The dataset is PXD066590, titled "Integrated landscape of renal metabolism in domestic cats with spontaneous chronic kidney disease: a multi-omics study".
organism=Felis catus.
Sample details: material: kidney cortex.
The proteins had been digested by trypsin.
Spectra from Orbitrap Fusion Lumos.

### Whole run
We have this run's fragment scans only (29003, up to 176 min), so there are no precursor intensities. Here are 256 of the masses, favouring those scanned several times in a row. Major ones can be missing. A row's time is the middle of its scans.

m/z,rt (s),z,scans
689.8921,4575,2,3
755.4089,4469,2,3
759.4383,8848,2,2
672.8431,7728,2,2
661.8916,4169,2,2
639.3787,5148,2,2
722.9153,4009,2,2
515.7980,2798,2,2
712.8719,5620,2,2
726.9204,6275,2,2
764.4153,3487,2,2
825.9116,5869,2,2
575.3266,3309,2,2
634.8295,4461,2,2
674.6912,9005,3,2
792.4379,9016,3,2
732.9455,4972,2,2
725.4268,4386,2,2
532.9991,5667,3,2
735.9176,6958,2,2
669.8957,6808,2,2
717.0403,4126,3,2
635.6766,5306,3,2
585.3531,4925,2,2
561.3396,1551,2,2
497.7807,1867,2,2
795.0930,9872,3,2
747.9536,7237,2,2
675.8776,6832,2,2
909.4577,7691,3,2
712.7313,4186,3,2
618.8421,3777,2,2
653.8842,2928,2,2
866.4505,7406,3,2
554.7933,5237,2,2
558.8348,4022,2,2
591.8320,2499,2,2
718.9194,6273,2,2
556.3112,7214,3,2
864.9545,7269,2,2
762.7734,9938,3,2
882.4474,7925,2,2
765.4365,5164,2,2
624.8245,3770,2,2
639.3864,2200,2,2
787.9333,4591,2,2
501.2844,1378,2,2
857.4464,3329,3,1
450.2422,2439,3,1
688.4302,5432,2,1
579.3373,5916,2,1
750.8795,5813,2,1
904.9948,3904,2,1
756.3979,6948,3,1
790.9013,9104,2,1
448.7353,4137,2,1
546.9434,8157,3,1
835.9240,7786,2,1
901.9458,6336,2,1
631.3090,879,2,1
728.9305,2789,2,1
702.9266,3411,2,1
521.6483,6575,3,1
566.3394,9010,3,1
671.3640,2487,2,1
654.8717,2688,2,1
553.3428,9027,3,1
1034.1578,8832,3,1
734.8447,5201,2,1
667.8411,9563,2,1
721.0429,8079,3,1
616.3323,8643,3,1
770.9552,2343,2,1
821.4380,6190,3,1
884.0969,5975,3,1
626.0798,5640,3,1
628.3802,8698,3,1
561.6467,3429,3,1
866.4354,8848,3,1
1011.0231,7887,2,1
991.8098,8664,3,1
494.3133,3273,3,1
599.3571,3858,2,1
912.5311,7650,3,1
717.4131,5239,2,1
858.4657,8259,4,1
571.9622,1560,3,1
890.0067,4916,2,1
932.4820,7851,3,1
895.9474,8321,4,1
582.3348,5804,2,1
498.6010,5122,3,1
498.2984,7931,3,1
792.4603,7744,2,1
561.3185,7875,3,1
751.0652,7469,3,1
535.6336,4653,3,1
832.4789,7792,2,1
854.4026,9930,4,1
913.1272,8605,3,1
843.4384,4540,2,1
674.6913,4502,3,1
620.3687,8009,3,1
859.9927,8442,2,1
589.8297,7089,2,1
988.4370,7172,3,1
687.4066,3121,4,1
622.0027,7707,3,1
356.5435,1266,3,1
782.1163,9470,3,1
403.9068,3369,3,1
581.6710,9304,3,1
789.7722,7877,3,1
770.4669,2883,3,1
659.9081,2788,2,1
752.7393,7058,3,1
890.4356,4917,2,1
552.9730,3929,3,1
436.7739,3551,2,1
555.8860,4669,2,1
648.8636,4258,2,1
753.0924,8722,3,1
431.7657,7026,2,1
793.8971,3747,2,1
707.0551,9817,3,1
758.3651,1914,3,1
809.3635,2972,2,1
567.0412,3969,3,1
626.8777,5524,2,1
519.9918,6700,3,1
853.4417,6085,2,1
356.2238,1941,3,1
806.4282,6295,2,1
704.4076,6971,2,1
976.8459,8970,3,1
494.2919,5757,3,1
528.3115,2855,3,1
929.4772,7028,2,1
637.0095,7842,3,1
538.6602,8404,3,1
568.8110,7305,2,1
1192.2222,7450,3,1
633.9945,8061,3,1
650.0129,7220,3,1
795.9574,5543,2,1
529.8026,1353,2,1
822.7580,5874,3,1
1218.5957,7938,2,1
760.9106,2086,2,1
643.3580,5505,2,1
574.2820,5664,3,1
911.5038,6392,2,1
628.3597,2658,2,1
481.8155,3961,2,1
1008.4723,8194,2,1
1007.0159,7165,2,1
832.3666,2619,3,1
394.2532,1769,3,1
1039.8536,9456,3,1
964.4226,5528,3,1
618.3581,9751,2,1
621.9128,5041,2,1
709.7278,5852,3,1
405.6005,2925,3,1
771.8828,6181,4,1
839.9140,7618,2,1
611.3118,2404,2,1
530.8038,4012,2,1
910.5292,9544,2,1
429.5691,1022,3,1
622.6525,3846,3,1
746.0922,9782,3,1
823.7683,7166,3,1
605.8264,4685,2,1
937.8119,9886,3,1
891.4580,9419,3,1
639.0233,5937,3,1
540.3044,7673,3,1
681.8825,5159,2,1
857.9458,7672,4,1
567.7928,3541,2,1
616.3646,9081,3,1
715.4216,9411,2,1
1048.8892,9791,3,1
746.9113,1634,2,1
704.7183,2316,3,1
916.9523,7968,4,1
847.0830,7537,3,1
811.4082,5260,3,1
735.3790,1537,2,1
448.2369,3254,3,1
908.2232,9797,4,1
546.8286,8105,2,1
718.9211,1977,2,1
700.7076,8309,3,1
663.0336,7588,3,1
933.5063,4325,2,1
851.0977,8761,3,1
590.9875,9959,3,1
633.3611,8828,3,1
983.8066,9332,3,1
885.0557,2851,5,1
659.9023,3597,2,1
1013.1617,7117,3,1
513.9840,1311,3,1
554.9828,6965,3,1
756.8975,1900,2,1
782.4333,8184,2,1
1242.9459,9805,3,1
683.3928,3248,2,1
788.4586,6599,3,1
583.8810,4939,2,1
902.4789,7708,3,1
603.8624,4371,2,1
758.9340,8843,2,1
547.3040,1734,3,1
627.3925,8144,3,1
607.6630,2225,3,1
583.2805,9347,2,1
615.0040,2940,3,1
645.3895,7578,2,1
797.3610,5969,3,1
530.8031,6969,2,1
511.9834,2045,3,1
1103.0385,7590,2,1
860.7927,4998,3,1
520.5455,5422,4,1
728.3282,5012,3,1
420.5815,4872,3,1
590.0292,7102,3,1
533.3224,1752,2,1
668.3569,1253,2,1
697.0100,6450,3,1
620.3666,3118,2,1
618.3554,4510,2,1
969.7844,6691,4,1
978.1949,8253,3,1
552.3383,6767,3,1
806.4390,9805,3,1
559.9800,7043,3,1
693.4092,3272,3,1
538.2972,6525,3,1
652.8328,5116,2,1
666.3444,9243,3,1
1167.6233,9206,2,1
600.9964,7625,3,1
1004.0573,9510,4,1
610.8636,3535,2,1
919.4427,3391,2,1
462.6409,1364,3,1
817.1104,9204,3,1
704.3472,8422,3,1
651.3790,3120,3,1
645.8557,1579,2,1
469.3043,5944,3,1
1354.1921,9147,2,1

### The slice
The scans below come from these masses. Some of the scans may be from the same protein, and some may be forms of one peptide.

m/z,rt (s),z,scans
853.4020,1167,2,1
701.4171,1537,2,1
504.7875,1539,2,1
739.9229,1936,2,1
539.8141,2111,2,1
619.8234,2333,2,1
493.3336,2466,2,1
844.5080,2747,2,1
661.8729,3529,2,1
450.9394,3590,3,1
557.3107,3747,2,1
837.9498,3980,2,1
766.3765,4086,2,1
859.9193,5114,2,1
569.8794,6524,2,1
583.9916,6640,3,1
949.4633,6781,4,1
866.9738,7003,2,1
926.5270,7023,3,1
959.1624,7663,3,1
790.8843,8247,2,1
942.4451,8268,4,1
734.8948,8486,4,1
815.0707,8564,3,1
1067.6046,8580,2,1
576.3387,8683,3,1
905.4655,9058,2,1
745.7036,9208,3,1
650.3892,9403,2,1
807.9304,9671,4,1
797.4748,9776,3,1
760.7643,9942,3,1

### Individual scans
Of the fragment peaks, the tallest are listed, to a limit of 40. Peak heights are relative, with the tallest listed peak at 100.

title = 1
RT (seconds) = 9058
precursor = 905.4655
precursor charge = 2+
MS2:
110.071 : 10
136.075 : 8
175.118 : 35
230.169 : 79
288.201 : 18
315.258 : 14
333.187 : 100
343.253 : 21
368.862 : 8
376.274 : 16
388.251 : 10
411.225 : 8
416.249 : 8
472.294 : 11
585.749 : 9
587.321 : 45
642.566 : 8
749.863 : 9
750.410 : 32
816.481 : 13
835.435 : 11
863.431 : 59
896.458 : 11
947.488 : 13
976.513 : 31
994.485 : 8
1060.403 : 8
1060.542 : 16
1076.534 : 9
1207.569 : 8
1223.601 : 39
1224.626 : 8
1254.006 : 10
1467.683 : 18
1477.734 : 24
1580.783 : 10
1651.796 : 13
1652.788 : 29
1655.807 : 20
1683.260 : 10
Identified fragments: y_1 (175.118) | y_3 (333.187) | y_8 (947.488) | y_9 (1076.534) | y_10 (1223.601) | y_12 (1467.683) | b_1 (343.253) | b_2 (472.294) | b_3 (587.321) | b_5 (863.431) | b_6 (976.513) | b_10 (1477.734) | a_1 (315.258) | a_5 (835.435) | p-H2O^2 (896.458) | tag ion (230.169)
Top hit: [TMT6plex]-LEDFELLC[Carbamidomethyl]LDGTR, 0.99
From: Lactotransferrin (LTF, A0ABI7ZH21)

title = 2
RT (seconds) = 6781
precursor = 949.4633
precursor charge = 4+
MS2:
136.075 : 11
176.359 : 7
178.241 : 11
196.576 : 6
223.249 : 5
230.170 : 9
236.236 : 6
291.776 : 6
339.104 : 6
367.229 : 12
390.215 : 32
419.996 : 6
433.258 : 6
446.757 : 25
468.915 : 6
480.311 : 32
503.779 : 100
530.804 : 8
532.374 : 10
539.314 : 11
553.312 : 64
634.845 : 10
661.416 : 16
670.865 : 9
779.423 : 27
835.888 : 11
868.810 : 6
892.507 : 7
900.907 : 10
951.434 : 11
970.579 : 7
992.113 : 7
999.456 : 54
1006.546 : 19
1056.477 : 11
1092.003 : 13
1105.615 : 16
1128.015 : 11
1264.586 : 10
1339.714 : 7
Identified fragments: y_2 (532.374) | y_3 (661.416) | y_11^2 (835.888) | y_14^2 (999.456) | y_15^2 (1056.477) | y_16^2 (1092.003) | b_1 (367.229) | b_2 (480.311) | b_5 (779.423) | b_5^2 (390.215) | b_6 (892.507) | b_6^2 (446.757) | b_7 (1006.546) | b_7^2 (503.779) | b_8 (1105.615) | b_8^2 (553.312) | b_9^2 (634.845) | b_10 (1339.714) | imm. Y (136.075) | tag ion (230.170)
Top hit: [TMT6plex]-HLPSDINVYATTAANPTESSYAC[Carbamidomethyl]YYDEK[TMT6plex]R, 0.99
From: Legumain (LGMN, A0ABI7XKC3)

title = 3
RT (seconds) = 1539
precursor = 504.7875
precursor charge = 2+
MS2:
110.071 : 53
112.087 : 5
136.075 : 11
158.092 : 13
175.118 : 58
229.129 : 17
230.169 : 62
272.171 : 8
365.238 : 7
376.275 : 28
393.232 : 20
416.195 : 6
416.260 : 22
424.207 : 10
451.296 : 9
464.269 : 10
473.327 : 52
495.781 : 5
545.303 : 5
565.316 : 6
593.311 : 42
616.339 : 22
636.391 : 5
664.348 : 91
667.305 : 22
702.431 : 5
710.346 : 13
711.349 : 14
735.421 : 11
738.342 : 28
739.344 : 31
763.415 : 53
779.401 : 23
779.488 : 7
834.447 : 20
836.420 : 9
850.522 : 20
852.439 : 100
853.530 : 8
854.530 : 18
Identified fragments: y_1 (175.118) | y_4 (416.260) | y_5 (545.303) | y_6 (616.339) | b_1 (393.232) | b_2 (464.269) | b_3 (593.311) | b_4 (664.348) | b_5 (763.415) | b_6 (834.447) | y_1-NH3 (158.092) | y_2-NH3 (229.129) | a_1 (365.238) | a_3 (565.316) | a_5 (735.421) | p-H2O^2 (495.781) | imm. R-NH3 (112.087) | imm. Y (136.075) | tag ion (230.169)
Top hit: [TMT6plex]-YAEAVAR, 0.99
From: Phosphoglycerate kinase (PGK1, A0ABI7VS79)

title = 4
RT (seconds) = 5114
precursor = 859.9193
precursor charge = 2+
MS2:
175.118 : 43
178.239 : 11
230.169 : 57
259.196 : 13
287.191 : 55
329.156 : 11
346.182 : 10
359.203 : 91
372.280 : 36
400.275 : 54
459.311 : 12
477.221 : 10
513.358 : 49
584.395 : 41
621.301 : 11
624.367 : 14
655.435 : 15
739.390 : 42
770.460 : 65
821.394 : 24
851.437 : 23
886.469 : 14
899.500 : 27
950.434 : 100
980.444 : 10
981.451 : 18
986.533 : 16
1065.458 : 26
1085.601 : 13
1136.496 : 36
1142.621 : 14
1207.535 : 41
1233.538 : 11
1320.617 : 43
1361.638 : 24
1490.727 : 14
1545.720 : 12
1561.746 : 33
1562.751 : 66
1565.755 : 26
Identified fragments: y_1 (175.118) | y_3 (359.203) | y_5 (621.301) | y_8 (980.444) | b_1 (287.191) | b_4 (624.367) | b_5 (739.390) | a_1 (259.196) | a_3 (459.311) | tag ion (230.169)
Top hit: [TMT6plex]-GSIHDFPDFDPSR, 0.95
From: Annexin (ANXA6, A0ABI7Y8N5)
Probably co-isolated: [TMT6plex]-GILAADESVGTMGNR (2+, m/z 860.45): y_3 (346.182) | b_2 (400.275) | y_4 (477.221) | b_3 (513.358) | b_4 (584.395) | b_5 (655.435) | b_6 (770.460) | y_8 (821.394) | b_7 (899.500) | y_9 (950.434) | b_8 (986.533) | y_10 (1065.458) | b_9 (1085.601) | y_11 (1136.496) | b_10 (1142.621) | y_12 (1207.535) | y_13 (1320.617)

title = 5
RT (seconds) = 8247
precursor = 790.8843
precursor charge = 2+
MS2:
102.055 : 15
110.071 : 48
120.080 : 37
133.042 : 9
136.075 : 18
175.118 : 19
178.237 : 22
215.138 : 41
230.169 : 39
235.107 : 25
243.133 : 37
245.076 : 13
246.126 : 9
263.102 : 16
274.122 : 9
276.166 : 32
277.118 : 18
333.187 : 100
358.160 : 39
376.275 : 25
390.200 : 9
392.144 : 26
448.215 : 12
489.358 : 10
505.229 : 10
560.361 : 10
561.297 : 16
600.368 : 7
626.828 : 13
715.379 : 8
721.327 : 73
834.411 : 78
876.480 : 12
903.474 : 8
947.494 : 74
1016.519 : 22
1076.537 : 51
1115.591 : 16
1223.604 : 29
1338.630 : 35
Against scan 1, the neutral mass is about 229.16 Da lighter. The peaks in common include that scan's y_1, y_3, y_8, y_9 and y_10. Moved by the same mass: that scan's b_2 to 243.133, b_3 to 358.160.
Identified fragments: y_1 (175.118) | y_2 (276.166) | y_3 (333.187) | y_4 (448.215) | y_5 (561.297) | y_6 (721.327) | y_7 (834.411) | y_8 (947.494) | y_9 (1076.537) | y_10 (1223.604) | y_11 (1338.630) | b_2 (243.133) | b_3 (358.160) | b_4 (505.229) | a_2 (215.138) | int. DF-CO (235.107) | int. ED (245.076) | int. LC[Carbamidomethyl]-CO (246.126) | int. DF (263.102) | int. LC[Carbamidomethyl] (274.122) | int. FE (277.118) | int. FEL (390.200) | int. EDF (392.144) | imm. E (102.055) | imm. F (120.080) | imm. C(cam) (133.042)
Top hit: LEDFELLC[Carbamidomethyl]LDGTR, 0.99
From: Lactotransferrin (LTF, A0ABI7ZH21)

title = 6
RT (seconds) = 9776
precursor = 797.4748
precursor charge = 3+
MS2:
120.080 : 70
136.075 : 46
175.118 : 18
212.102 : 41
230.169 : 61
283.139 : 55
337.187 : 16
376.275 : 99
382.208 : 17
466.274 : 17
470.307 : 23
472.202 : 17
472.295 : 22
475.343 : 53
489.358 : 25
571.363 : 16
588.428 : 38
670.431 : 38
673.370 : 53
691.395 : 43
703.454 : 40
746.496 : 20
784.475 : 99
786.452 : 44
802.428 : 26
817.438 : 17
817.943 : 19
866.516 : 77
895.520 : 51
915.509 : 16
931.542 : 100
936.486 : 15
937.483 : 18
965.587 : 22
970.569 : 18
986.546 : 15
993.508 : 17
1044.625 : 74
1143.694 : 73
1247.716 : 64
Identified fragments: y_1 (376.275) | y_2 (475.343) | y_3 (588.428) | y_4 (703.454) | y_5 (866.516) | y_6 (965.587) | y_9 (1247.716) | b_2 (472.295) | b_3 (571.363) | b_4 (670.431) | b_5 (784.475) | b_6 (931.542) | b_7 (1044.625) | b_8 (1143.694) | int. PN (212.102) | int. PNA (283.139) | int. VPNA (382.208) | imm. F (120.080) | imm. Y (136.075) | tag ion (230.169)
Top hit: [TMT6plex]-IEVVNFLVPNAVYDIVK[TMT6plex], 0.99
From: Erlin (ERLIN2, A0ABI7ZYQ8)

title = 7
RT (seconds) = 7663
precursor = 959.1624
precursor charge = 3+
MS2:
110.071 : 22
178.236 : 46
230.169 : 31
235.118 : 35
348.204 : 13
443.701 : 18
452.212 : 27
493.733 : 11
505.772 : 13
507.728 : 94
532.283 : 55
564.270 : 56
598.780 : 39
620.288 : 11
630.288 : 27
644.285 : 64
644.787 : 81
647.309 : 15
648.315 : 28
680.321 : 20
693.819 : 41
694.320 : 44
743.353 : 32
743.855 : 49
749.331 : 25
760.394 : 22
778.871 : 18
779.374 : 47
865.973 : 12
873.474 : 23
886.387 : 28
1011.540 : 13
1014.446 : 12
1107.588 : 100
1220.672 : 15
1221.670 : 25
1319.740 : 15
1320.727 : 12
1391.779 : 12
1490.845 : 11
Identified fragments: y_6 (532.283) | y_7 (647.309) | y_8 (760.394) | y_9 (873.474) | y_10^2 (505.772) | y_11 (1107.588) | y_12 (1220.672) | y_13 (1319.740) | b_3 (620.288) | b_4 (749.331) | b_5 (886.387) | b_5^2 (443.701) | b_6 (1014.446) | b_6^2 (507.728) | b_7^2 (564.270) | b_8^2 (644.285) | b_9^2 (693.819) | b_10^2 (743.353) | b_11^2 (778.871) | y_7-NH3 (630.288) | y_17-H2O^2 (865.973) | int. PH (235.118) | int. LPH (348.204) | imm. H (110.071) | tag ion (230.169) | b_8^2 iso1 (644.787) | b_9^2 iso1 (694.320) | b_10^2 iso1 (743.855)
Top hit: [TMT6plex]-TC[Carbamidomethyl]EEHQLC[Carbamidomethyl]VVAVLPHILDTGAAGR, 0.99
From: Protein disulfide-isomerase A6 (PDIA6, A0ABI7X3W3)

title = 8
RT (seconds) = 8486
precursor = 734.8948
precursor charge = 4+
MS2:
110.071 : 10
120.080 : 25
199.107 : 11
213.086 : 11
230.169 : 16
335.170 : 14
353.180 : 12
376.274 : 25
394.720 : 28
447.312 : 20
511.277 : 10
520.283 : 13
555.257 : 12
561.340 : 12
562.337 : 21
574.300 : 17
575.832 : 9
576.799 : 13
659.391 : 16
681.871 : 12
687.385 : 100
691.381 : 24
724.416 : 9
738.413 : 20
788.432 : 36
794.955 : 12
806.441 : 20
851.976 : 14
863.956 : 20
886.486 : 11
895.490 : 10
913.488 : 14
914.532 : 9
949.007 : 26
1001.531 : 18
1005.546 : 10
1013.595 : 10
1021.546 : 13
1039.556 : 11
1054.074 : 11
Identified fragments: y_1 (376.274) | y_2 (447.312) | y_3 (562.337) | y_4 (691.381) | y_5 (788.432) | y_5^2 (394.720) | b_6 (914.532) | b_7 (1013.595) | b_8^2 (575.832) | b_10^2 (681.871) | b_11^2 (738.413) | b_12^2 (794.955) | b_13^2 (851.976) | b_14^2 (895.490) | b_16^2 (1001.531) | b_14-H2O^2 (886.486) | int. PD (213.086) | imm. H (110.071) | imm. F (120.080) | tag ion (230.169)
Top hit: [TMT6plex]-QVLALC[Carbamidomethyl]VHPDLLNSPDFPEDAK[TMT6plex], 0.99
From: alanine transaminase (GPT, A0ABI7VSH9)

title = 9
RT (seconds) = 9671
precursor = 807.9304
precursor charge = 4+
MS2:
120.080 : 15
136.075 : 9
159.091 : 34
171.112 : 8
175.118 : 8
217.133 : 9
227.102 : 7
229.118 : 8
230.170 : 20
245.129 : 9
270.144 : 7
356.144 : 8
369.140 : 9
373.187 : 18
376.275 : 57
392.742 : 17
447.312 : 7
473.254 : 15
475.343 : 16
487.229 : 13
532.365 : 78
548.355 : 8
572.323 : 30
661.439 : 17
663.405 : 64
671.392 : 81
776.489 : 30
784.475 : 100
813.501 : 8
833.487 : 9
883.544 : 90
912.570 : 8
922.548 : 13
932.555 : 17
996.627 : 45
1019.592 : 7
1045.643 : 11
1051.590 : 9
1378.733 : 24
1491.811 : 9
Identified fragments: y_1 (376.275) | y_2 (475.343) | y_3 (532.365) | y_4 (663.405) | y_5 (776.489) | y_7 (1019.592) | y_22^2 (1378.733) | b_3 (473.254) | b_4 (572.323) | b_5 (671.392) | b_6 (784.475) | b_7 (883.544) | b_8 (996.627) | int. PF-CO (217.133) | int. PE (227.102) | int. PF (245.129) | int. PEE (356.144) | int. PFQ (373.187) | int. PFQN (487.229) | imm. F (120.080) | imm. W (159.091) | tag ion (230.170)
Top hit: [TMT6plex]-AGDVVLVIPFQNPEEQDEGWLMGVK[TMT6plex], 0.99
From: Bridging integrator 1 (BIN1, A0ABI7YY02)

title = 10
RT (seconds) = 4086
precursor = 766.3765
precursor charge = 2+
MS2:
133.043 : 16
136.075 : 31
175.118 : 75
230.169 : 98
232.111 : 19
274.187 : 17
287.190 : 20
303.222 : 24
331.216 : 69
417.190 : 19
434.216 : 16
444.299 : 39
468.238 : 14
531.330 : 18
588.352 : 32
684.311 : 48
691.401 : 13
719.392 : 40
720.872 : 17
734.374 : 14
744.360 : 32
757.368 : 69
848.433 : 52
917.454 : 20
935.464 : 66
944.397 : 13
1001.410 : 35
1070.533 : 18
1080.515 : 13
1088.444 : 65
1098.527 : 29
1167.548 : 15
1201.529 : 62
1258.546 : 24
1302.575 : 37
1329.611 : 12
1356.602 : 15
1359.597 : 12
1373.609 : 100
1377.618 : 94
Identified fragments: y_1 (175.118) | y_2 (274.187) | y_3 (434.216) | y_5 (684.311) | y_7 (944.397) | y_8 (1001.410) | y_9 (1088.444) | y_10 (1201.529) | b_1 (331.216) | b_2 (444.299) | b_3 (531.330) | b_4 (588.352) | b_5 (719.392) | b_6 (848.433) | b_7 (935.464) | b_8 (1098.527) | y_3-NH3 (417.190) | b_7-H2O (917.454) | b_8-H2O (1080.515) | a_1 (303.222) | a_5 (691.401) | a_8 (1070.533) | p-H2O^2 (757.368) | imm. C(cam) (133.043) | imm. Y (136.075) | tag ion (230.169)
Top hit: [TMT6plex]-TLSGMESYC[Carbamidomethyl]VR, 0.99
From: T-complex protein 1 subunit delta (CCT4, A0ABI7VRY6)

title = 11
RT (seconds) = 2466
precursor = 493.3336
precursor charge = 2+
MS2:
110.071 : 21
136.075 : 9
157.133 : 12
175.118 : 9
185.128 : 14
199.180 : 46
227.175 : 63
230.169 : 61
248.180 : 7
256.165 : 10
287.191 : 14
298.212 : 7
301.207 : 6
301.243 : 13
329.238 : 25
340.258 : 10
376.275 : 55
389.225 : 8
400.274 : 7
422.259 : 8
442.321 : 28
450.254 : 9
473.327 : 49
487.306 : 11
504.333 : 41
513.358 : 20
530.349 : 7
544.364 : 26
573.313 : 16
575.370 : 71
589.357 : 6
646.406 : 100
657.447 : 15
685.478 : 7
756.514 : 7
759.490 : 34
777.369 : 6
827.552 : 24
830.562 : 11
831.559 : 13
Identified fragments: y_1 (376.275) | y_2 (504.333) | y_3 (575.370) | y_4 (646.406) | y_5 (759.490) | b_2 (227.175) | b_3 (340.258) | y_2-NH3 (487.306) | a_2 (199.180) | int. IA-CO (157.133) | int. IA (185.128) | int. IAA (256.165) | int. LIA (298.212) | tag ion (230.169)
Top hit: LLIAAQK[TMT6plex], 0.99
From: Erlin (ERLIN2, A0ABI7ZYQ8)

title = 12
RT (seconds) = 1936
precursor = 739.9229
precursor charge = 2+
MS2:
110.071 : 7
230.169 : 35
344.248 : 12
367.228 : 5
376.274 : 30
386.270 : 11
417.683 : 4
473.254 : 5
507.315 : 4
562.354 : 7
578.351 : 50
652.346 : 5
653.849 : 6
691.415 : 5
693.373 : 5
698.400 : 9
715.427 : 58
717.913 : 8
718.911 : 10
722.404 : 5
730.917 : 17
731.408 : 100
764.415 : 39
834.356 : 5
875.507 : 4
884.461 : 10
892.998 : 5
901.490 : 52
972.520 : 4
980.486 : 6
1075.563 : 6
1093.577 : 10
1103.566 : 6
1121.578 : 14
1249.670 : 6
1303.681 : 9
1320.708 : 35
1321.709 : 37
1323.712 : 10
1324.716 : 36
Identified fragments: y_1 (376.274) | y_2 (507.315) | y_3 (578.351) | y_4 (693.373) | y_5 (764.415) | y_7 (980.486) | y_8 (1093.577) | b_1 (386.270) | b_4 (715.427) | b_6 (901.490) | b_7 (972.520) | b_8 (1103.566) | y_8-H2O (1075.563) | b_4-NH3 (698.400) | b_6-NH3 (884.461) | p-H2O^2 (730.917) | p-NH3^2 (731.408) | tag ion (230.169)
Top hit: [TMT6plex]-RLTDADAMK[TMT6plex], 0.99
From: ATP synthase subunit alpha (ATP5F1A, A0ABI7YD11)

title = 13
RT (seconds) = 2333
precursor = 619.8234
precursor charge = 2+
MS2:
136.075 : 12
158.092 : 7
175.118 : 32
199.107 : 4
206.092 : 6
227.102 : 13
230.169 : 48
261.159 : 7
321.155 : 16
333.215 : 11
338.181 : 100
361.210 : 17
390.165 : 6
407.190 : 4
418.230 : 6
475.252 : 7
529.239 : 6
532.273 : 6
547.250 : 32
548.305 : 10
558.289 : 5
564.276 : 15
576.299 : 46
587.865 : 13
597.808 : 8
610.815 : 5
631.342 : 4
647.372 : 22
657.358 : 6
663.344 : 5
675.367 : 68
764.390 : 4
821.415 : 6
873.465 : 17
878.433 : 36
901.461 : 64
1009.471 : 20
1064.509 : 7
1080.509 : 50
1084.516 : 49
Identified fragments: y_1 (175.118) | y_2 (338.181) | y_4 (564.276) | y_5 (663.344) | y_6 (764.390) | y_7 (821.415) | y_8 (878.433) | b_1 (361.210) | b_2 (418.230) | b_3 (475.252) | b_4 (576.299) | b_5 (675.367) | b_7 (901.461) | y_1-NH3 (158.092) | y_2-NH3 (321.155) | y_4-NH3 (547.250) | b_4-H2O (558.289) | b_5-H2O (657.358) | a_1 (333.215) | a_4 (548.305) | a_5 (647.372) | a_7 (873.465) | p-H2O^2 (610.815) | int. PE-CO (199.107) | int. PE (227.102) | int. PEY (390.165) | imm. Y (136.075) | tag ion (230.169)
Top hit: [TMT6plex]-MGGTVPEYR, 0.99
From: Glycine N-acyltransferase-like protein (GLYAT, A0ABI7YFY7)

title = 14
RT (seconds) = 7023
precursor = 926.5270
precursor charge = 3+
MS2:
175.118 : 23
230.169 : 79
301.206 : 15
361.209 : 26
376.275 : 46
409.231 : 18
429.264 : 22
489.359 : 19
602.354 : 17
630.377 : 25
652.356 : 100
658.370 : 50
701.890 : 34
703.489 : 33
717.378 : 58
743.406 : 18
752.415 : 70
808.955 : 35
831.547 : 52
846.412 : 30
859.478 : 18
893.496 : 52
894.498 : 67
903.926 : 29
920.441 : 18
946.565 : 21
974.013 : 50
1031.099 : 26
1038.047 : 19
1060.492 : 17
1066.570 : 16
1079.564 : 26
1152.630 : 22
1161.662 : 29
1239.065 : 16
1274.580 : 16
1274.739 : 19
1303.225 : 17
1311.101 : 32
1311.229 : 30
Identified fragments: y_1 (376.275) | y_2 (489.359) | y_4 (703.489) | y_6 (831.547) | y_9 (1161.662) | y_10 (1274.739) | y_16^2 (1031.099) | y_18^2 (1152.630) | b_1 (361.209) | b_3 (602.354) | b_4 (717.378) | b_8^2 (652.356) | b_9^2 (701.890) | b_10^2 (752.415) | b_11^2 (808.955) | b_12^2 (859.478) | b_14^2 (974.013) | b_16^2 (1038.047) | b_10-H2O^2 (743.406) | b_17-H2O^2 (1079.564) | int. QDGK[TMT6plex] (658.370) | tag ion (230.169)
Top hit: [TMT6plex]-MIQDGK[TMT6plex]GDVTITNDGATILK[TMT6plex], 0.99
From: T-complex protein 1 subunit delta (CCT4, A0ABI7VRY6)

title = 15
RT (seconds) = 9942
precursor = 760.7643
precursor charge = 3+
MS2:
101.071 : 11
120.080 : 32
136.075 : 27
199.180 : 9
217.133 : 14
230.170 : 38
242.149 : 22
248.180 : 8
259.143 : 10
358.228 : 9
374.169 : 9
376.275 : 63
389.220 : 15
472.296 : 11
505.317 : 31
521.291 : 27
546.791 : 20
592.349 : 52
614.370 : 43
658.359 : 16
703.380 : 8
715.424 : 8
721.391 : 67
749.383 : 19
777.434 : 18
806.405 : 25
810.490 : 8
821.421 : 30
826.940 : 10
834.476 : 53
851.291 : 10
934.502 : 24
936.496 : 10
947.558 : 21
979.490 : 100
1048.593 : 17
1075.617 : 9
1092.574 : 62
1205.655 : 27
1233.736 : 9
Identified fragments: y_1 (376.275) | y_2 (505.317) | y_3 (592.349) | y_4 (721.391) | y_5 (834.476) | y_6 (947.558) | y_7 (1075.617) | b_2 (472.296) | b_4 (614.370) | b_5 (777.434) | b_7 (979.490) | b_8 (1092.574) | b_9 (1205.655) | y_4-H2O (703.380) | int. LQ (242.149) | imm. Q (101.071) | imm. Y (136.075) | tag ion (230.170)
Top hit: [TMT6plex]-LEAAYSDLLQLLESEK[TMT6plex], 0.99
From: Tubulin-specific chaperone A (TBCA, A0ABI7YUD5)

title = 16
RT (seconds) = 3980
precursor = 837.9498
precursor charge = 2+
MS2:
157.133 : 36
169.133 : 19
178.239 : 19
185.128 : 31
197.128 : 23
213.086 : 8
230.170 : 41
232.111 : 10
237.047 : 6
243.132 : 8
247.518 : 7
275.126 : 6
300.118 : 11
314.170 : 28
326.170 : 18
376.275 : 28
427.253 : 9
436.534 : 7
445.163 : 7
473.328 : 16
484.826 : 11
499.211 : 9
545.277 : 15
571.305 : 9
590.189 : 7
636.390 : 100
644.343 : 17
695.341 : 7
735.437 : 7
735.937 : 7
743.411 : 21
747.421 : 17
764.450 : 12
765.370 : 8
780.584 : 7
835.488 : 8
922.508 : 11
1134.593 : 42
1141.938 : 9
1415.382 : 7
Identified fragments: y_1 (376.275) | y_3 (636.390) | y_4 (764.450) | y_5 (835.488) | y_6 (922.508) | y_8 (1134.593) | b_2 (185.128) | b_3 (314.170) | b_4 (427.253) | y_4-NH3 (747.421) | a_2 (157.133) | int. PD (213.086) | int. IE (243.132) | int. PDS (300.118) | int. PDSAQ (499.211) | tag ion (230.170)
Top hit: AIEINPDSAQPYK[TMT6plex], 0.99
From: STI1 domain-containing protein (ST13, A0ABI8ABR4)

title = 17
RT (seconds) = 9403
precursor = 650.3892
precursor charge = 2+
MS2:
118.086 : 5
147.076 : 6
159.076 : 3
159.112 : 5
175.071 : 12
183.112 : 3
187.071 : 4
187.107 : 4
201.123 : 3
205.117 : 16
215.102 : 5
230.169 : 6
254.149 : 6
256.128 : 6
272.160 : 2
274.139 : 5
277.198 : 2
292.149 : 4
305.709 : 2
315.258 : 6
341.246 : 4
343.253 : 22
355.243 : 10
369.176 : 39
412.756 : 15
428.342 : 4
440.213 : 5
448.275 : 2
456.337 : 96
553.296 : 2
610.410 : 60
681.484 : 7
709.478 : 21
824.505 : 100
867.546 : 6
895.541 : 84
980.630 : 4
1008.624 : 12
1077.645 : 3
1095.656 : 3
Identified fragments: y_1 (118.086) | y_2 (205.117) | y_3 (292.149) | b_1 (343.253) | b_2 (456.337) | b_4 (610.410) | b_5 (709.478) | b_6 (824.505) | b_7 (895.541) | b_8 (1008.624) | b_9 (1095.656) | y_2-H2O (187.107) | y_3-H2O (274.139) | b_9-H2O (1077.645) | a_1 (315.258) | a_2 (428.342) | a_5 (681.484) | a_7 (867.546) | a_8 (980.630) | int. SS-CO (147.076) | int. DA-CO (159.076) | int. SS (175.071) | int. LS-H2O (183.112) | int. DA (187.071) | int. LS (201.123) | int. VD (215.102) | int. PGV (254.149) | int. ALS (272.160) | int. PGVD (369.176) | int. PGVDA (440.213) | int. PGVDAL (553.296) | tag ion (230.169)
Top hit: [TMT6plex]-ILPGVDALSSV, 0.99
From: Phosphoglycerate kinase (PGK1, A0ABI7VS79)

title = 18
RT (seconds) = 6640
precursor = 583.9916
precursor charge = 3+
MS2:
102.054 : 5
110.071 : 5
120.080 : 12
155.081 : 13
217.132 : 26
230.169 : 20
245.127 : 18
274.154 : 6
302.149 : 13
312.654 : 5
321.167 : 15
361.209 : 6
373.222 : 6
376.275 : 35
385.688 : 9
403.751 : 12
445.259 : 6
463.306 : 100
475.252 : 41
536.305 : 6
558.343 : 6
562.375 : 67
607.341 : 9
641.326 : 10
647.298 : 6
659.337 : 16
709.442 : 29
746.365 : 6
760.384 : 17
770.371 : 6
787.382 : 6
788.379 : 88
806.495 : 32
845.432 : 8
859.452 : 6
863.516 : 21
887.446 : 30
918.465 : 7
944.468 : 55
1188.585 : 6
Identified fragments: y_1 (376.275) | y_2 (463.306) | y_3 (562.375) | y_4 (709.442) | y_5 (806.495) | y_5^2 (403.751) | y_6 (863.516) | b_1 (361.209) | b_2 (475.252) | b_4 (659.337) | b_5 (788.379) | b_6 (887.446) | b_7 (944.468) | b_9 (1188.585) | b_4-H2O (641.326) | b_5-H2O (770.371) | a_5 (760.384) | a_6 (859.452) | int. GP (155.081) | int. PF-CO (217.132) | int. PF (245.127) | int. GPF (302.149) | imm. E (102.054) | imm. F (120.080) | tag ion (230.169)
Top hit: [TMT6plex]-MNPSEVGPFVSK[TMT6plex], 0.99
From: AU RNA binding methylglutaconyl-CoA hydratase (AUH, A0ABI7WX74)

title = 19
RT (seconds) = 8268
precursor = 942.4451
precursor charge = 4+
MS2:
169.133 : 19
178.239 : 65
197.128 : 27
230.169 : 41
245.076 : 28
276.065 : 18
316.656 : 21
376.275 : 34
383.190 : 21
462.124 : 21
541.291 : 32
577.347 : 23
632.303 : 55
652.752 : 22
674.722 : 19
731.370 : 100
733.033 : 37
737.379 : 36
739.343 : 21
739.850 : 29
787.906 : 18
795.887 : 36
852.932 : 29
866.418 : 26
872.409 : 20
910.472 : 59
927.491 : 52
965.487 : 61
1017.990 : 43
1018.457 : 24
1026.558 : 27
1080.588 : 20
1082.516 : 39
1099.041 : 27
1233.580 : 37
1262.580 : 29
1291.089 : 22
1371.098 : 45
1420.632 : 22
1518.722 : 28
Identified fragments: y_17^2 (1017.990) | y_18^2 (1082.516) | y_21^2 (1233.580) | y_22^2 (1291.089) | y_23^2 (1371.098) | y_24^2 (1420.632) | y_26^2 (1518.722) | b_4 (632.303) | b_5 (731.370) | b_7 (927.491) | b_8 (1026.558) | y_16-H2O^2 (965.487) | b_7-NH3 (910.472) | int. VP-CO (169.133) | int. VP (197.128) | int. C[Carbamidomethyl]D (276.065) | tag ion (230.169)
Top hit: [TMT6plex]-GGQC[Carbamidomethyl]VPVVC[Carbamidomethyl]DSSQESEVQSLFEQVDREQQGR, 0.90
From: Dehydrogenase/reductase 1 (DHRS1, A0ABI8A5J3)

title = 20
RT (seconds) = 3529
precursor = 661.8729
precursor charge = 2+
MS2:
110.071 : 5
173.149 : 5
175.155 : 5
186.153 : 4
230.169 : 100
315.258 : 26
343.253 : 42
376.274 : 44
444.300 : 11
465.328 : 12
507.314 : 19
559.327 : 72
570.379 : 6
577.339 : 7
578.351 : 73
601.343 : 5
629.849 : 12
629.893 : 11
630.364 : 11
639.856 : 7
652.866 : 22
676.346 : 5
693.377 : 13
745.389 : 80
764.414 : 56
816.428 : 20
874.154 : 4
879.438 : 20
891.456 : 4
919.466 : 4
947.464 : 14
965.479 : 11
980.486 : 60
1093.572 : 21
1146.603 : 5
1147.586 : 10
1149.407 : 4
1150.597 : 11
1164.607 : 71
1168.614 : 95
Compared with scan 12, the neutral mass is about 156.10 Da lighter. The peaks in common include scan 12's y_1, y_2, y_3, y_4, y_5 and y_7. Shifted by that mass: that scan's b_4 to 559.327 (b_3 here), b_6 to 745.389 (b_5 here), b_7 to 816.428 (b_6 here), b_8 to 947.464 (b_7 here).
Identified fragments: y_1 (376.274) | y_2 (507.314) | y_3 (578.351) | y_4 (693.377) | y_5 (764.414) | y_6 (879.438) | y_7 (980.486) | b_1 (343.253) | b_2 (444.300) | b_3 (559.327) | b_4 (630.364) | b_5 (745.389) | b_6 (816.428) | b_7 (947.464) | y_4-NH3 (676.346) | a_1 (315.258) | a_7 (919.466) | p-H2O^2 (652.866) | tag ion (230.169)
Top hit: [TMT6plex]-LTDADAMK[TMT6plex], 0.99
From: ATP synthase subunit alpha (ATP5F1A, A0ABI7YD11)

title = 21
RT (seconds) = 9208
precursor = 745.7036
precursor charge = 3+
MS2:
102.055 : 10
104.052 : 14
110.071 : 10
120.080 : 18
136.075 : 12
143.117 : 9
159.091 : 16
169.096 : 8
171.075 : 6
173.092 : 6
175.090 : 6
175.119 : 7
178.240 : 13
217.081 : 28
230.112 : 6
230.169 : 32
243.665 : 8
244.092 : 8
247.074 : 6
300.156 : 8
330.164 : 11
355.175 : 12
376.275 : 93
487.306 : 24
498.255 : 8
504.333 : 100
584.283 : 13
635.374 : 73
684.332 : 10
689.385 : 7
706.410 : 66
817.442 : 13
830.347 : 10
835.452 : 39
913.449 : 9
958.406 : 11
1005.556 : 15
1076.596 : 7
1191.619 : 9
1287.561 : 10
Identified fragments: y_1 (376.275) | y_2 (504.333) | y_3 (635.374) | y_4 (706.410) | y_5 (835.452) | y_7 (1005.556) | y_8 (1076.596) | y_9 (1191.619) | b_2 (217.081) | b_3 (330.164) | b_5 (498.255) | b_6 (684.332) | b_13 (1287.561) | y_2-NH3 (487.306) | y_4-NH3 (689.385) | y_5-H2O (817.442) | int. PA (169.096) | int. SAA (230.112) | int. DAG (244.092) | int. MD (247.074) | int. GLE (300.156) | int. PAW (355.175) | int. PAWSAA (584.283) | imm. E (102.055) | imm. M (104.052) | imm. W (159.091) | tag ion (230.169)
Top hit: TDLPAWSAAMDAGLEAMQK[TMT6plex], 0.99
From: Triokinase/FMN cyclase (TKFC, A0ABI8ABE6)

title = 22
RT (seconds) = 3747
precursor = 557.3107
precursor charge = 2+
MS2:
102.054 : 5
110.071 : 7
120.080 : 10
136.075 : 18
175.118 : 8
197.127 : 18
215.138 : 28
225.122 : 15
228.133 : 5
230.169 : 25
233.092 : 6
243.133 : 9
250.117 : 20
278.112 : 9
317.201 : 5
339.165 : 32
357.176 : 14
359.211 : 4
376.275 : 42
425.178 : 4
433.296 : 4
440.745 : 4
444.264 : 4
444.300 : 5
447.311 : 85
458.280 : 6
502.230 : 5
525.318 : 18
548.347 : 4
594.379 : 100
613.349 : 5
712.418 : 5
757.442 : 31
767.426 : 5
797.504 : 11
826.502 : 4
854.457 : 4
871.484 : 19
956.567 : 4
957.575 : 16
Identified fragments: y_1 (376.275) | y_2 (447.311) | y_3 (594.379) | y_4 (757.442) | y_5 (871.484) | b_2 (243.133) | b_3 (357.176) | y_5-NH3 (854.457) | b_2-H2O (225.122) | b_3-H2O (339.165) | b_4-H2O (502.230) | a_1 (102.054) | a_2 (215.138) | int. LN (228.133) | int. NY-CO (250.117) | int. NY (278.112) | int. NYF (425.178) | imm. F (120.080) | imm. Y (136.075) | tag ion (230.169)
Top hit: ELNYFAK[TMT6plex], 0.99
From: Phosphoglycerate kinase (PGK1, A0ABI7VS79)

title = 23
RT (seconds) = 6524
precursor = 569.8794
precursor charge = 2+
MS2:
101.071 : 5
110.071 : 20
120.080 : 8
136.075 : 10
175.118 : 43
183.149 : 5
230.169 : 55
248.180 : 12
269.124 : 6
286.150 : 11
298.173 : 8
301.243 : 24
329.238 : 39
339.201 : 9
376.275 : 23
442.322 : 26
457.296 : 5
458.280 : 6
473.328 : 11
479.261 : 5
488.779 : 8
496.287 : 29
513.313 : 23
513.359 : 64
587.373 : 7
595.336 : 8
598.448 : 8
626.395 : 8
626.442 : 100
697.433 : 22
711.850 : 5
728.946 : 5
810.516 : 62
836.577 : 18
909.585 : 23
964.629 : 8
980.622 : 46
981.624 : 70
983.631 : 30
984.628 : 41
Identified fragments: y_1 (175.118) | y_4 (513.313) | y_5 (626.395) | y_6 (697.433) | y_7 (810.516) | b_1 (329.238) | b_2 (442.322) | b_3 (513.359) | b_4 (626.442) | b_6 (836.577) | b_7 (964.629) | y_2-NH3 (286.150) | y_4-NH3 (496.287) | a_1 (301.243) | a_4 (598.448) | int. PLQ (339.201) | imm. Q (101.071) | tag ion (230.169)
Top hit: [TMT6plex]-VLAIPLQR, 0.99
From: Peroxisomal 2,4-dienoyl-CoA reductase [(3E)-enoyl-CoA-producing] (DECR2, A0ABI7WN30)

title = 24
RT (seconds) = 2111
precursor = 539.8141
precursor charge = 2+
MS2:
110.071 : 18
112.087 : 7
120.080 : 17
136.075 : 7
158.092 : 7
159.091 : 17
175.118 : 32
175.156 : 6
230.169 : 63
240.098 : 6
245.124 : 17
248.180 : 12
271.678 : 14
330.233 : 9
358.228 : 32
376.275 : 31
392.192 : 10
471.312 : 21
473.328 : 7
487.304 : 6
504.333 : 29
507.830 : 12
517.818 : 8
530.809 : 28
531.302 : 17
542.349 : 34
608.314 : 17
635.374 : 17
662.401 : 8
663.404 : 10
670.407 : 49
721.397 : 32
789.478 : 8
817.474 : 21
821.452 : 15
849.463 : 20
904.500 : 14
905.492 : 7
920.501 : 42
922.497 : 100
Identified fragments: y_1 (175.118) | y_5 (608.314) | y_6 (721.397) | b_1 (358.228) | b_2 (471.312) | b_3 (542.349) | b_4 (670.407) | b_5 (817.474) | b_6 (904.500) | y_1-NH3 (158.092) | y_2-NH3 (245.124) | y_3-NH3 (392.192) | a_1 (330.233) | a_5 (789.478) | p-H2O^2 (530.809) | p-NH3^2 (531.302) | imm. R-NH3 (112.087) | imm. F (120.080) | tag ion (230.169)
Top hit: [TMT6plex]-QIAQFSR, 0.99
From: Pyridine nucleotide-disulfide oxidoreductase domain-containing protein 2 (PYROXD2, A0ABI7YAR8)

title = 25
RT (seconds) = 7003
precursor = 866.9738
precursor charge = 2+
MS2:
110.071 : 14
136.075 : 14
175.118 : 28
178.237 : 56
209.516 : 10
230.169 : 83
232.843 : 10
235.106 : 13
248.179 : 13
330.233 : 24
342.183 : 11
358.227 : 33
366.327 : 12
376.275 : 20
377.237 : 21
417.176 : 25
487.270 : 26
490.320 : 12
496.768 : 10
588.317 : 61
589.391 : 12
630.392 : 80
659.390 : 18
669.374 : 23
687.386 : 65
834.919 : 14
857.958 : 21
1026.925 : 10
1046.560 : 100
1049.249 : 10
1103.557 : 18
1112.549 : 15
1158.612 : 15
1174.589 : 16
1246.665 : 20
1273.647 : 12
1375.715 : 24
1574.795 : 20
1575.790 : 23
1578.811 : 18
Identified fragments: y_1 (175.118) | y_6 (630.392) | y_10 (1046.560) | y_12 (1246.665) | y_13 (1375.715) | b_1 (358.227) | b_2 (487.270) | b_3 (588.317) | b_4 (687.386) | b_8 (1103.557) | b_9 (1174.589) | b_10 (1273.647) | b_4-H2O (669.374) | a_1 (330.233) | a_4 (659.390) | int. PFGD (417.176) | tag ion (230.169)
Top hit: [TMT6plex]-QETVPFGDAVLATR, 0.99
From: Glutamine-dependent NAD(+) synthetase (NADSYN1, A0ABI7W2E5)

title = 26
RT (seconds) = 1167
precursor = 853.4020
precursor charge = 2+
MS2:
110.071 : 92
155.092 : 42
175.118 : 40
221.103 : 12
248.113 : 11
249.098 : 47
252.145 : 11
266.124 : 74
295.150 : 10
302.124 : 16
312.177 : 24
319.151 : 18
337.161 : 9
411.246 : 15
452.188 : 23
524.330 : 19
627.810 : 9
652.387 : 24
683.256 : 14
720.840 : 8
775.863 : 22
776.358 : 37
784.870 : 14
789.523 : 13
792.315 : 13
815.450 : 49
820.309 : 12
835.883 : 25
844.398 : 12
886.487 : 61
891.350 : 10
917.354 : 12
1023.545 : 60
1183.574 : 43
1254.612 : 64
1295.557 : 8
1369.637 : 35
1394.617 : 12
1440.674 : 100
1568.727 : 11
Identified fragments: y_1 (175.118) | y_2 (312.177) | y_3 (411.246) | y_4 (524.330) | y_5 (652.387) | y_6 (815.450) | y_7 (886.487) | y_8 (1023.545) | y_9 (1183.574) | y_10 (1254.612) | y_10^2 (627.810) | y_11 (1369.637) | y_12 (1440.674) | y_12^2 (720.840) | y_13 (1568.727) | y_13^2 (784.870) | b_2 (266.124) | b_3 (337.161) | b_4 (452.188) | b_6 (683.256) | b_7 (820.309) | b_8 (891.350) | b_11 (1295.557) | b_12 (1394.617) | y_2-NH3 (295.150) | y_13-H2O^2 (775.863) | y_13-NH3^2 (776.358) | b_2-H2O (248.113) | b_2-NH3 (249.098) | b_3-H2O (319.151) | a_7 (792.315) | p-H2O^2 (844.398) | imm. H (110.071)
Top hit: HQADAC[Carbamidomethyl]HAYQIVHR, 0.99
From: Legumain (LGMN, A0ABI7XKC3)

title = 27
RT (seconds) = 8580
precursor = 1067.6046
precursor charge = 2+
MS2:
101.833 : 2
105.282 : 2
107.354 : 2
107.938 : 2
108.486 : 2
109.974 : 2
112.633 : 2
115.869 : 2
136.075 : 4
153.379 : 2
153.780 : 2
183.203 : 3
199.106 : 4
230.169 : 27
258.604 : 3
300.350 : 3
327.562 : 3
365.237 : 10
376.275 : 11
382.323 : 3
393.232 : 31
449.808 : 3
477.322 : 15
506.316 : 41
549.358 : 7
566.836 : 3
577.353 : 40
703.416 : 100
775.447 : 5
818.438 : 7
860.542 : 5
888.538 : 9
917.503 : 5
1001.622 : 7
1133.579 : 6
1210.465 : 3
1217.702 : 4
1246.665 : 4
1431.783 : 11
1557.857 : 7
Identified fragments: y_1 (376.275) | y_2 (477.322) | y_4 (703.416) | y_5 (818.438) | y_6 (917.503) | y_8 (1133.579) | y_9 (1246.665) | y_12 (1557.857) | b_1 (393.232) | b_2 (506.316) | b_3 (577.353) | b_5 (775.447) | b_6 (888.538) | b_7 (1001.622) | b_9 (1217.702) | b_11 (1431.783) | a_1 (365.237) | a_3 (549.358) | a_6 (860.542) | int. PT (199.106) | imm. Y (136.075) | tag ion (230.169)
Top hit: [TMT6plex]-YIAPTILTDVDPETK[TMT6plex], 0.99
From: Aldehyde dehydrogenase (ALDH3A2, A0ABI7XY13)

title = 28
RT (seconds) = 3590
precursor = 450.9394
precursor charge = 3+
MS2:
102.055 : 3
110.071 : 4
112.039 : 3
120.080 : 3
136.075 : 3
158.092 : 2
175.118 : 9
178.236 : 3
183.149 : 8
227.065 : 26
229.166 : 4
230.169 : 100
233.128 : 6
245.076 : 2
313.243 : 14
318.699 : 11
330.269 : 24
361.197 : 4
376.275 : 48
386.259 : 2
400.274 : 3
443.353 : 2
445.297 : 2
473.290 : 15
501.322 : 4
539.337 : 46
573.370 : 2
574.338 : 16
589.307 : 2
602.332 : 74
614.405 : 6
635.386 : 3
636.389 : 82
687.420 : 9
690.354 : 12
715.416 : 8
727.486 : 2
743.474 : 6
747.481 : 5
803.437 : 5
Identified fragments: y_1 (376.275) | b_4 (602.332) | a_4 (574.338) | imm. Y (136.075) | tag ion (230.169)
Top hit: [TMT6plex]-SLGDYPLK[TMT6plex], 0.50; or [TMT6plex]-RAK[TMT6plex]SQM[Oxidation]R, 0.05; or something else, 0.45
From: PPM-type phosphatase domain-containing protein (PPM1L, A0ABI7WWQ8), if the peptide is right

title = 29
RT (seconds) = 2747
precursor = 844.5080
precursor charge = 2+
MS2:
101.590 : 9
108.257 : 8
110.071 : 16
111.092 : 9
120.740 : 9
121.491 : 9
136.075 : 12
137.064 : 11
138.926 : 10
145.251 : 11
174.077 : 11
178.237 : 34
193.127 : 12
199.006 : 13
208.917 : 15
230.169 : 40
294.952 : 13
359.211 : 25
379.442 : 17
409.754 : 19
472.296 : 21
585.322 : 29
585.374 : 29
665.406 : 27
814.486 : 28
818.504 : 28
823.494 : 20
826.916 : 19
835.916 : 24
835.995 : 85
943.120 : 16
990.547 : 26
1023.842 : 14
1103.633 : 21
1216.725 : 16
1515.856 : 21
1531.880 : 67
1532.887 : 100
Identified fragments: y_5 (818.504) | y_5^2 (409.754) | y_7 (990.547) | y_8 (1103.633) | y_9 (1216.725) | y_10^2 (665.406) | b_1 (359.211) | b_2 (472.296) | b_3 (585.374) | p-NH3^2 (835.995) | tag ion (230.169)
Top hit: [TMT6plex]-ELIIGDRQTGK[TMT6plex], 0.99
From: ATP synthase subunit alpha (ATP5F1A, A0ABI7YD11)

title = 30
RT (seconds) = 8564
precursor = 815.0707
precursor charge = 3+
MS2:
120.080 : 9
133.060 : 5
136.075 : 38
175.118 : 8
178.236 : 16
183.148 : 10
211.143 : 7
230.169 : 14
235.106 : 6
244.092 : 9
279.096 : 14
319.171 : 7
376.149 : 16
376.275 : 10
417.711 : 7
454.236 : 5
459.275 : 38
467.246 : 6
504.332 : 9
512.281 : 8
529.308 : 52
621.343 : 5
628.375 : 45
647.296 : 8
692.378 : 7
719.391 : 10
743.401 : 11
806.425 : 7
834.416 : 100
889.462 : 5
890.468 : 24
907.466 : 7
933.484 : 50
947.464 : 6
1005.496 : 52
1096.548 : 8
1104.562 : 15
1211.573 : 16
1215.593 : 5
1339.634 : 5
Identified fragments: y_1 (175.118) | y_3 (319.171) | y_5 (529.308) | y_6 (628.375) | y_7 (743.401) | y_8 (890.468) | y_9 (1005.496) | y_10 (1104.562) | b_2 (459.275) | b_4 (719.391) | b_5 (834.416) | b_6 (933.484) | b_7 (1096.548) | b_8 (1211.573) | b_9 (1339.634) | y_5-NH3 (512.281) | y_11-NH3 (1215.593) | int. PI-CO (183.148) | int. PI (211.143) | int. DQ (244.092) | int. YD (279.096) | int. PYD (376.149) | imm. F (120.080) | imm. Y (136.075) | tag ion (230.169)
Top hit: [TMT6plex]-TQPYDVYDQVDFDVPIGSR, 0.99
From: NADH dehydrogenase [ubiquinone] iron-sulfur protein 2, mitochondrial (NDUFS2, A0ABI7XZL4)
Probably co-isolated: [TMT6plex]-DLYANTVLSGGTTMYPGIADR (3+, m/z 815.42): b_3 (621.343) | b_4 (692.378) | b_5 (806.425) | b_6 (907.466)

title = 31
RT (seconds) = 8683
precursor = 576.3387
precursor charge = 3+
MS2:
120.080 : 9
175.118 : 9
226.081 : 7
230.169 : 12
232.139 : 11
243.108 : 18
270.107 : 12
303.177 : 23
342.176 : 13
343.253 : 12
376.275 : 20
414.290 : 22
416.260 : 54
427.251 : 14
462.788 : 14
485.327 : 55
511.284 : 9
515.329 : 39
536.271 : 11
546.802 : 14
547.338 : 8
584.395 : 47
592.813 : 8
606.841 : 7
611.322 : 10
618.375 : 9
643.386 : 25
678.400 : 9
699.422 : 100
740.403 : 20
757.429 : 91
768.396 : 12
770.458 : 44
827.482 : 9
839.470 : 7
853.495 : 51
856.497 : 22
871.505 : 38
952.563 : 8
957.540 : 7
Identified fragments: y_1 (175.118) | y_2 (232.139) | y_3 (303.177) | y_4 (416.260) | y_5 (515.329) | y_6 (643.386) | y_7 (757.429) | y_8 (856.497) | y_9 (957.540) | b_1 (343.253) | b_2 (414.290) | b_3 (485.327) | b_4 (584.395) | b_5 (699.422) | b_6 (770.458) | b_7 (871.505) | y_7-NH3 (740.403) | y_8-NH3 (839.470) | b_7-H2O (853.495) | b_8-H2O (952.563) | int. NQ (243.108) | int. VNQ (342.176) | tag ion (230.169)
Top hit: [TMT6plex]-LAAVDATVNQVLAGR, 0.99
From: Protein disulfide-isomerase A6 (PDIA6, A0ABI7X3W3)

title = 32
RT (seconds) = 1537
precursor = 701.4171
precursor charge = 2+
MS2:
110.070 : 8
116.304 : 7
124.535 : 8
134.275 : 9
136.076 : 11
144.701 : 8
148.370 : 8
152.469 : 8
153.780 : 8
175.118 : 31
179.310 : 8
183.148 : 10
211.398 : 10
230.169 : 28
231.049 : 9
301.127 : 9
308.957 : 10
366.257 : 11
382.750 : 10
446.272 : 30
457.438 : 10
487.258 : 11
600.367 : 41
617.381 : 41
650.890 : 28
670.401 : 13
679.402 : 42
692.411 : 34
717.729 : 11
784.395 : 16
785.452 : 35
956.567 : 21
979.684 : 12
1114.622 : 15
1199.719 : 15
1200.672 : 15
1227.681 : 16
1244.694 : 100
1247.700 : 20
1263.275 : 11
Identified fragments: y_1 (175.118) | y_4 (446.272) | y_7 (785.452) | y_9 (1199.719) | y_9^2 (600.367) | y_10^2 (650.890) | b_4 (617.381) | b_7 (956.567) | b_9 (1114.622) | p-H2O^2 (692.411) | tag ion (230.169)
Top hit: TTGK[TMT6plex]PIEASIR, 0.99
From: Annexin (ANXA6, A0ABI7Y8N5)

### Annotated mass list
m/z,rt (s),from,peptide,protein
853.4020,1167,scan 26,HQADAC[Carbamidomethyl]HAYQIVHR,LGMN
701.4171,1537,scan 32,TTGK[TMT6plex]PIEASIR,ANXA6
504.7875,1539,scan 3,[TMT6plex]-YAEAVAR,PGK1
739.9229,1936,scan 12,[TMT6plex]-RLTDADAMK[TMT6plex],ATP5F1A
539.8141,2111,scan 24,[TMT6plex]-QIAQFSR,PYROXD2
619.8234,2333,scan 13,[TMT6plex]-MGGTVPEYR,GLYAT
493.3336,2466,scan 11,LLIAAQK[TMT6plex],ERLIN2
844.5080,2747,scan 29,[TMT6plex]-ELIIGDRQTGK[TMT6plex],ATP5F1A
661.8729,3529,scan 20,[TMT6plex]-LTDADAMK[TMT6plex],ATP5F1A
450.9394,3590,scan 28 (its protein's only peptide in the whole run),[TMT6plex]-SLGDYPLK[TMT6plex] (uncertain),"PPM1L, if the peptide is right (rests on one peptide)"
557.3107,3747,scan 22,ELNYFAK[TMT6plex],PGK1
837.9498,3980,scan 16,AIEINPDSAQPYK[TMT6plex],ST13
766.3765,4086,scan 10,[TMT6plex]-TLSGMESYC[Carbamidomethyl]VR,CCT4
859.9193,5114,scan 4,[TMT6plex]-GSIHDFPDFDPSR,ANXA6
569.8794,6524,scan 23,[TMT6plex]-VLAIPLQR,DECR2
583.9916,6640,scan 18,[TMT6plex]-MNPSEVGPFVSK[TMT6plex],AUH
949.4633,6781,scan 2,[TMT6plex]-HLPSDINVYATTAANPTESSYAC[Carbamidomethyl]YYDEK[TMT6plex]R,LGMN
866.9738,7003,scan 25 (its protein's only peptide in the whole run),[TMT6plex]-QETVPFGDAVLATR,NADSYN1 (rests on one peptide)
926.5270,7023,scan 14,[TMT6plex]-MIQDGK[TMT6plex]GDVTITNDGATILK[TMT6plex],CCT4
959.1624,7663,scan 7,[TMT6plex]-TC[Carbamidomethyl]EEHQLC[Carbamidomethyl]VVAVLPHILDTGAAGR,PDIA6
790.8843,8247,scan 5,LEDFELLC[Carbamidomethyl]LDGTR,LTF
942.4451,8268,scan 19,[TMT6plex]-GGQC[Carbamidomethyl]VPVVC[Carbamidomethyl]DSSQESEVQSLFEQVDREQQGR,DHRS1
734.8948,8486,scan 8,[TMT6plex]-QVLALC[Carbamidomethyl]VHPDLLNSPDFPEDAK[TMT6plex],GPT
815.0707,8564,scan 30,[TMT6plex]-TQPYDVYDQVDFDVPIGSR,NDUFS2
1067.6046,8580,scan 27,[TMT6plex]-YIAPTILTDVDPETK[TMT6plex],ALDH3A2
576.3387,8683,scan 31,[TMT6plex]-LAAVDATVNQVLAGR,PDIA6
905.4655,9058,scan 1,[TMT6plex]-LEDFELLC[Carbamidomethyl]LDGTR,LTF
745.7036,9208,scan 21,TDLPAWSAAMDAGLEAMQK[TMT6plex],TKFC
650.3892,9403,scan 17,[TMT6plex]-ILPGVDALSSV,PGK1
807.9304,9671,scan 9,[TMT6plex]-AGDVVLVIPFQNPEEQDEGWLMGVK[TMT6plex],BIN1
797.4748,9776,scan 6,[TMT6plex]-IEVVNFLVPNAVYDIVK[TMT6plex],ERLIN2
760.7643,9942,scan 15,[TMT6plex]-LEAAYSDLLQLLESEK[TMT6plex],TBCA

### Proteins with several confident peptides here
- Scans 2 and 26: 2 peptides of Legumain (LGMN, A0ABI7XKC3). These scans cover residues 45-58 and 197-225 of its 433 residues.
- Scans 3, 17 and 22: 3 peptides of Phosphoglycerate kinase (PGK1, A0ABI7VS79). These scans cover residues 193-199, 324-330 and 407-417 of its 417 residues.
- Scans 4 and 32: 2 peptides of Annexin (ANXA6, A0ABI7Y8N5). These scans cover residues 79-91 and 288-298 of its 734 residues.
- Scans 6 and 11: 2 peptides of Erlin (ERLIN2, A0ABI7ZYQ8). These scans cover residues 95-111 and 199-205 of its 343 residues.
- Scans 7 and 31: 2 peptides of Protein disulfide-isomerase A6 (PDIA6, A0ABI7X3W3). These scans cover residues 217-231 and 290-313 of its 440 residues.
- Scans 10 and 14: 2 peptides of T-complex protein 1 subunit delta (CCT4, A0ABI7VRY6). These scans cover residues 149-168 and 531-541 of its 628 residues.
- Scans 12, 20 and 29: 3 peptides of ATP synthase subunit alpha (ATP5F1A, A0ABI7YD11). These scans cover residues 208-218 and 262-270 of its 553 residues.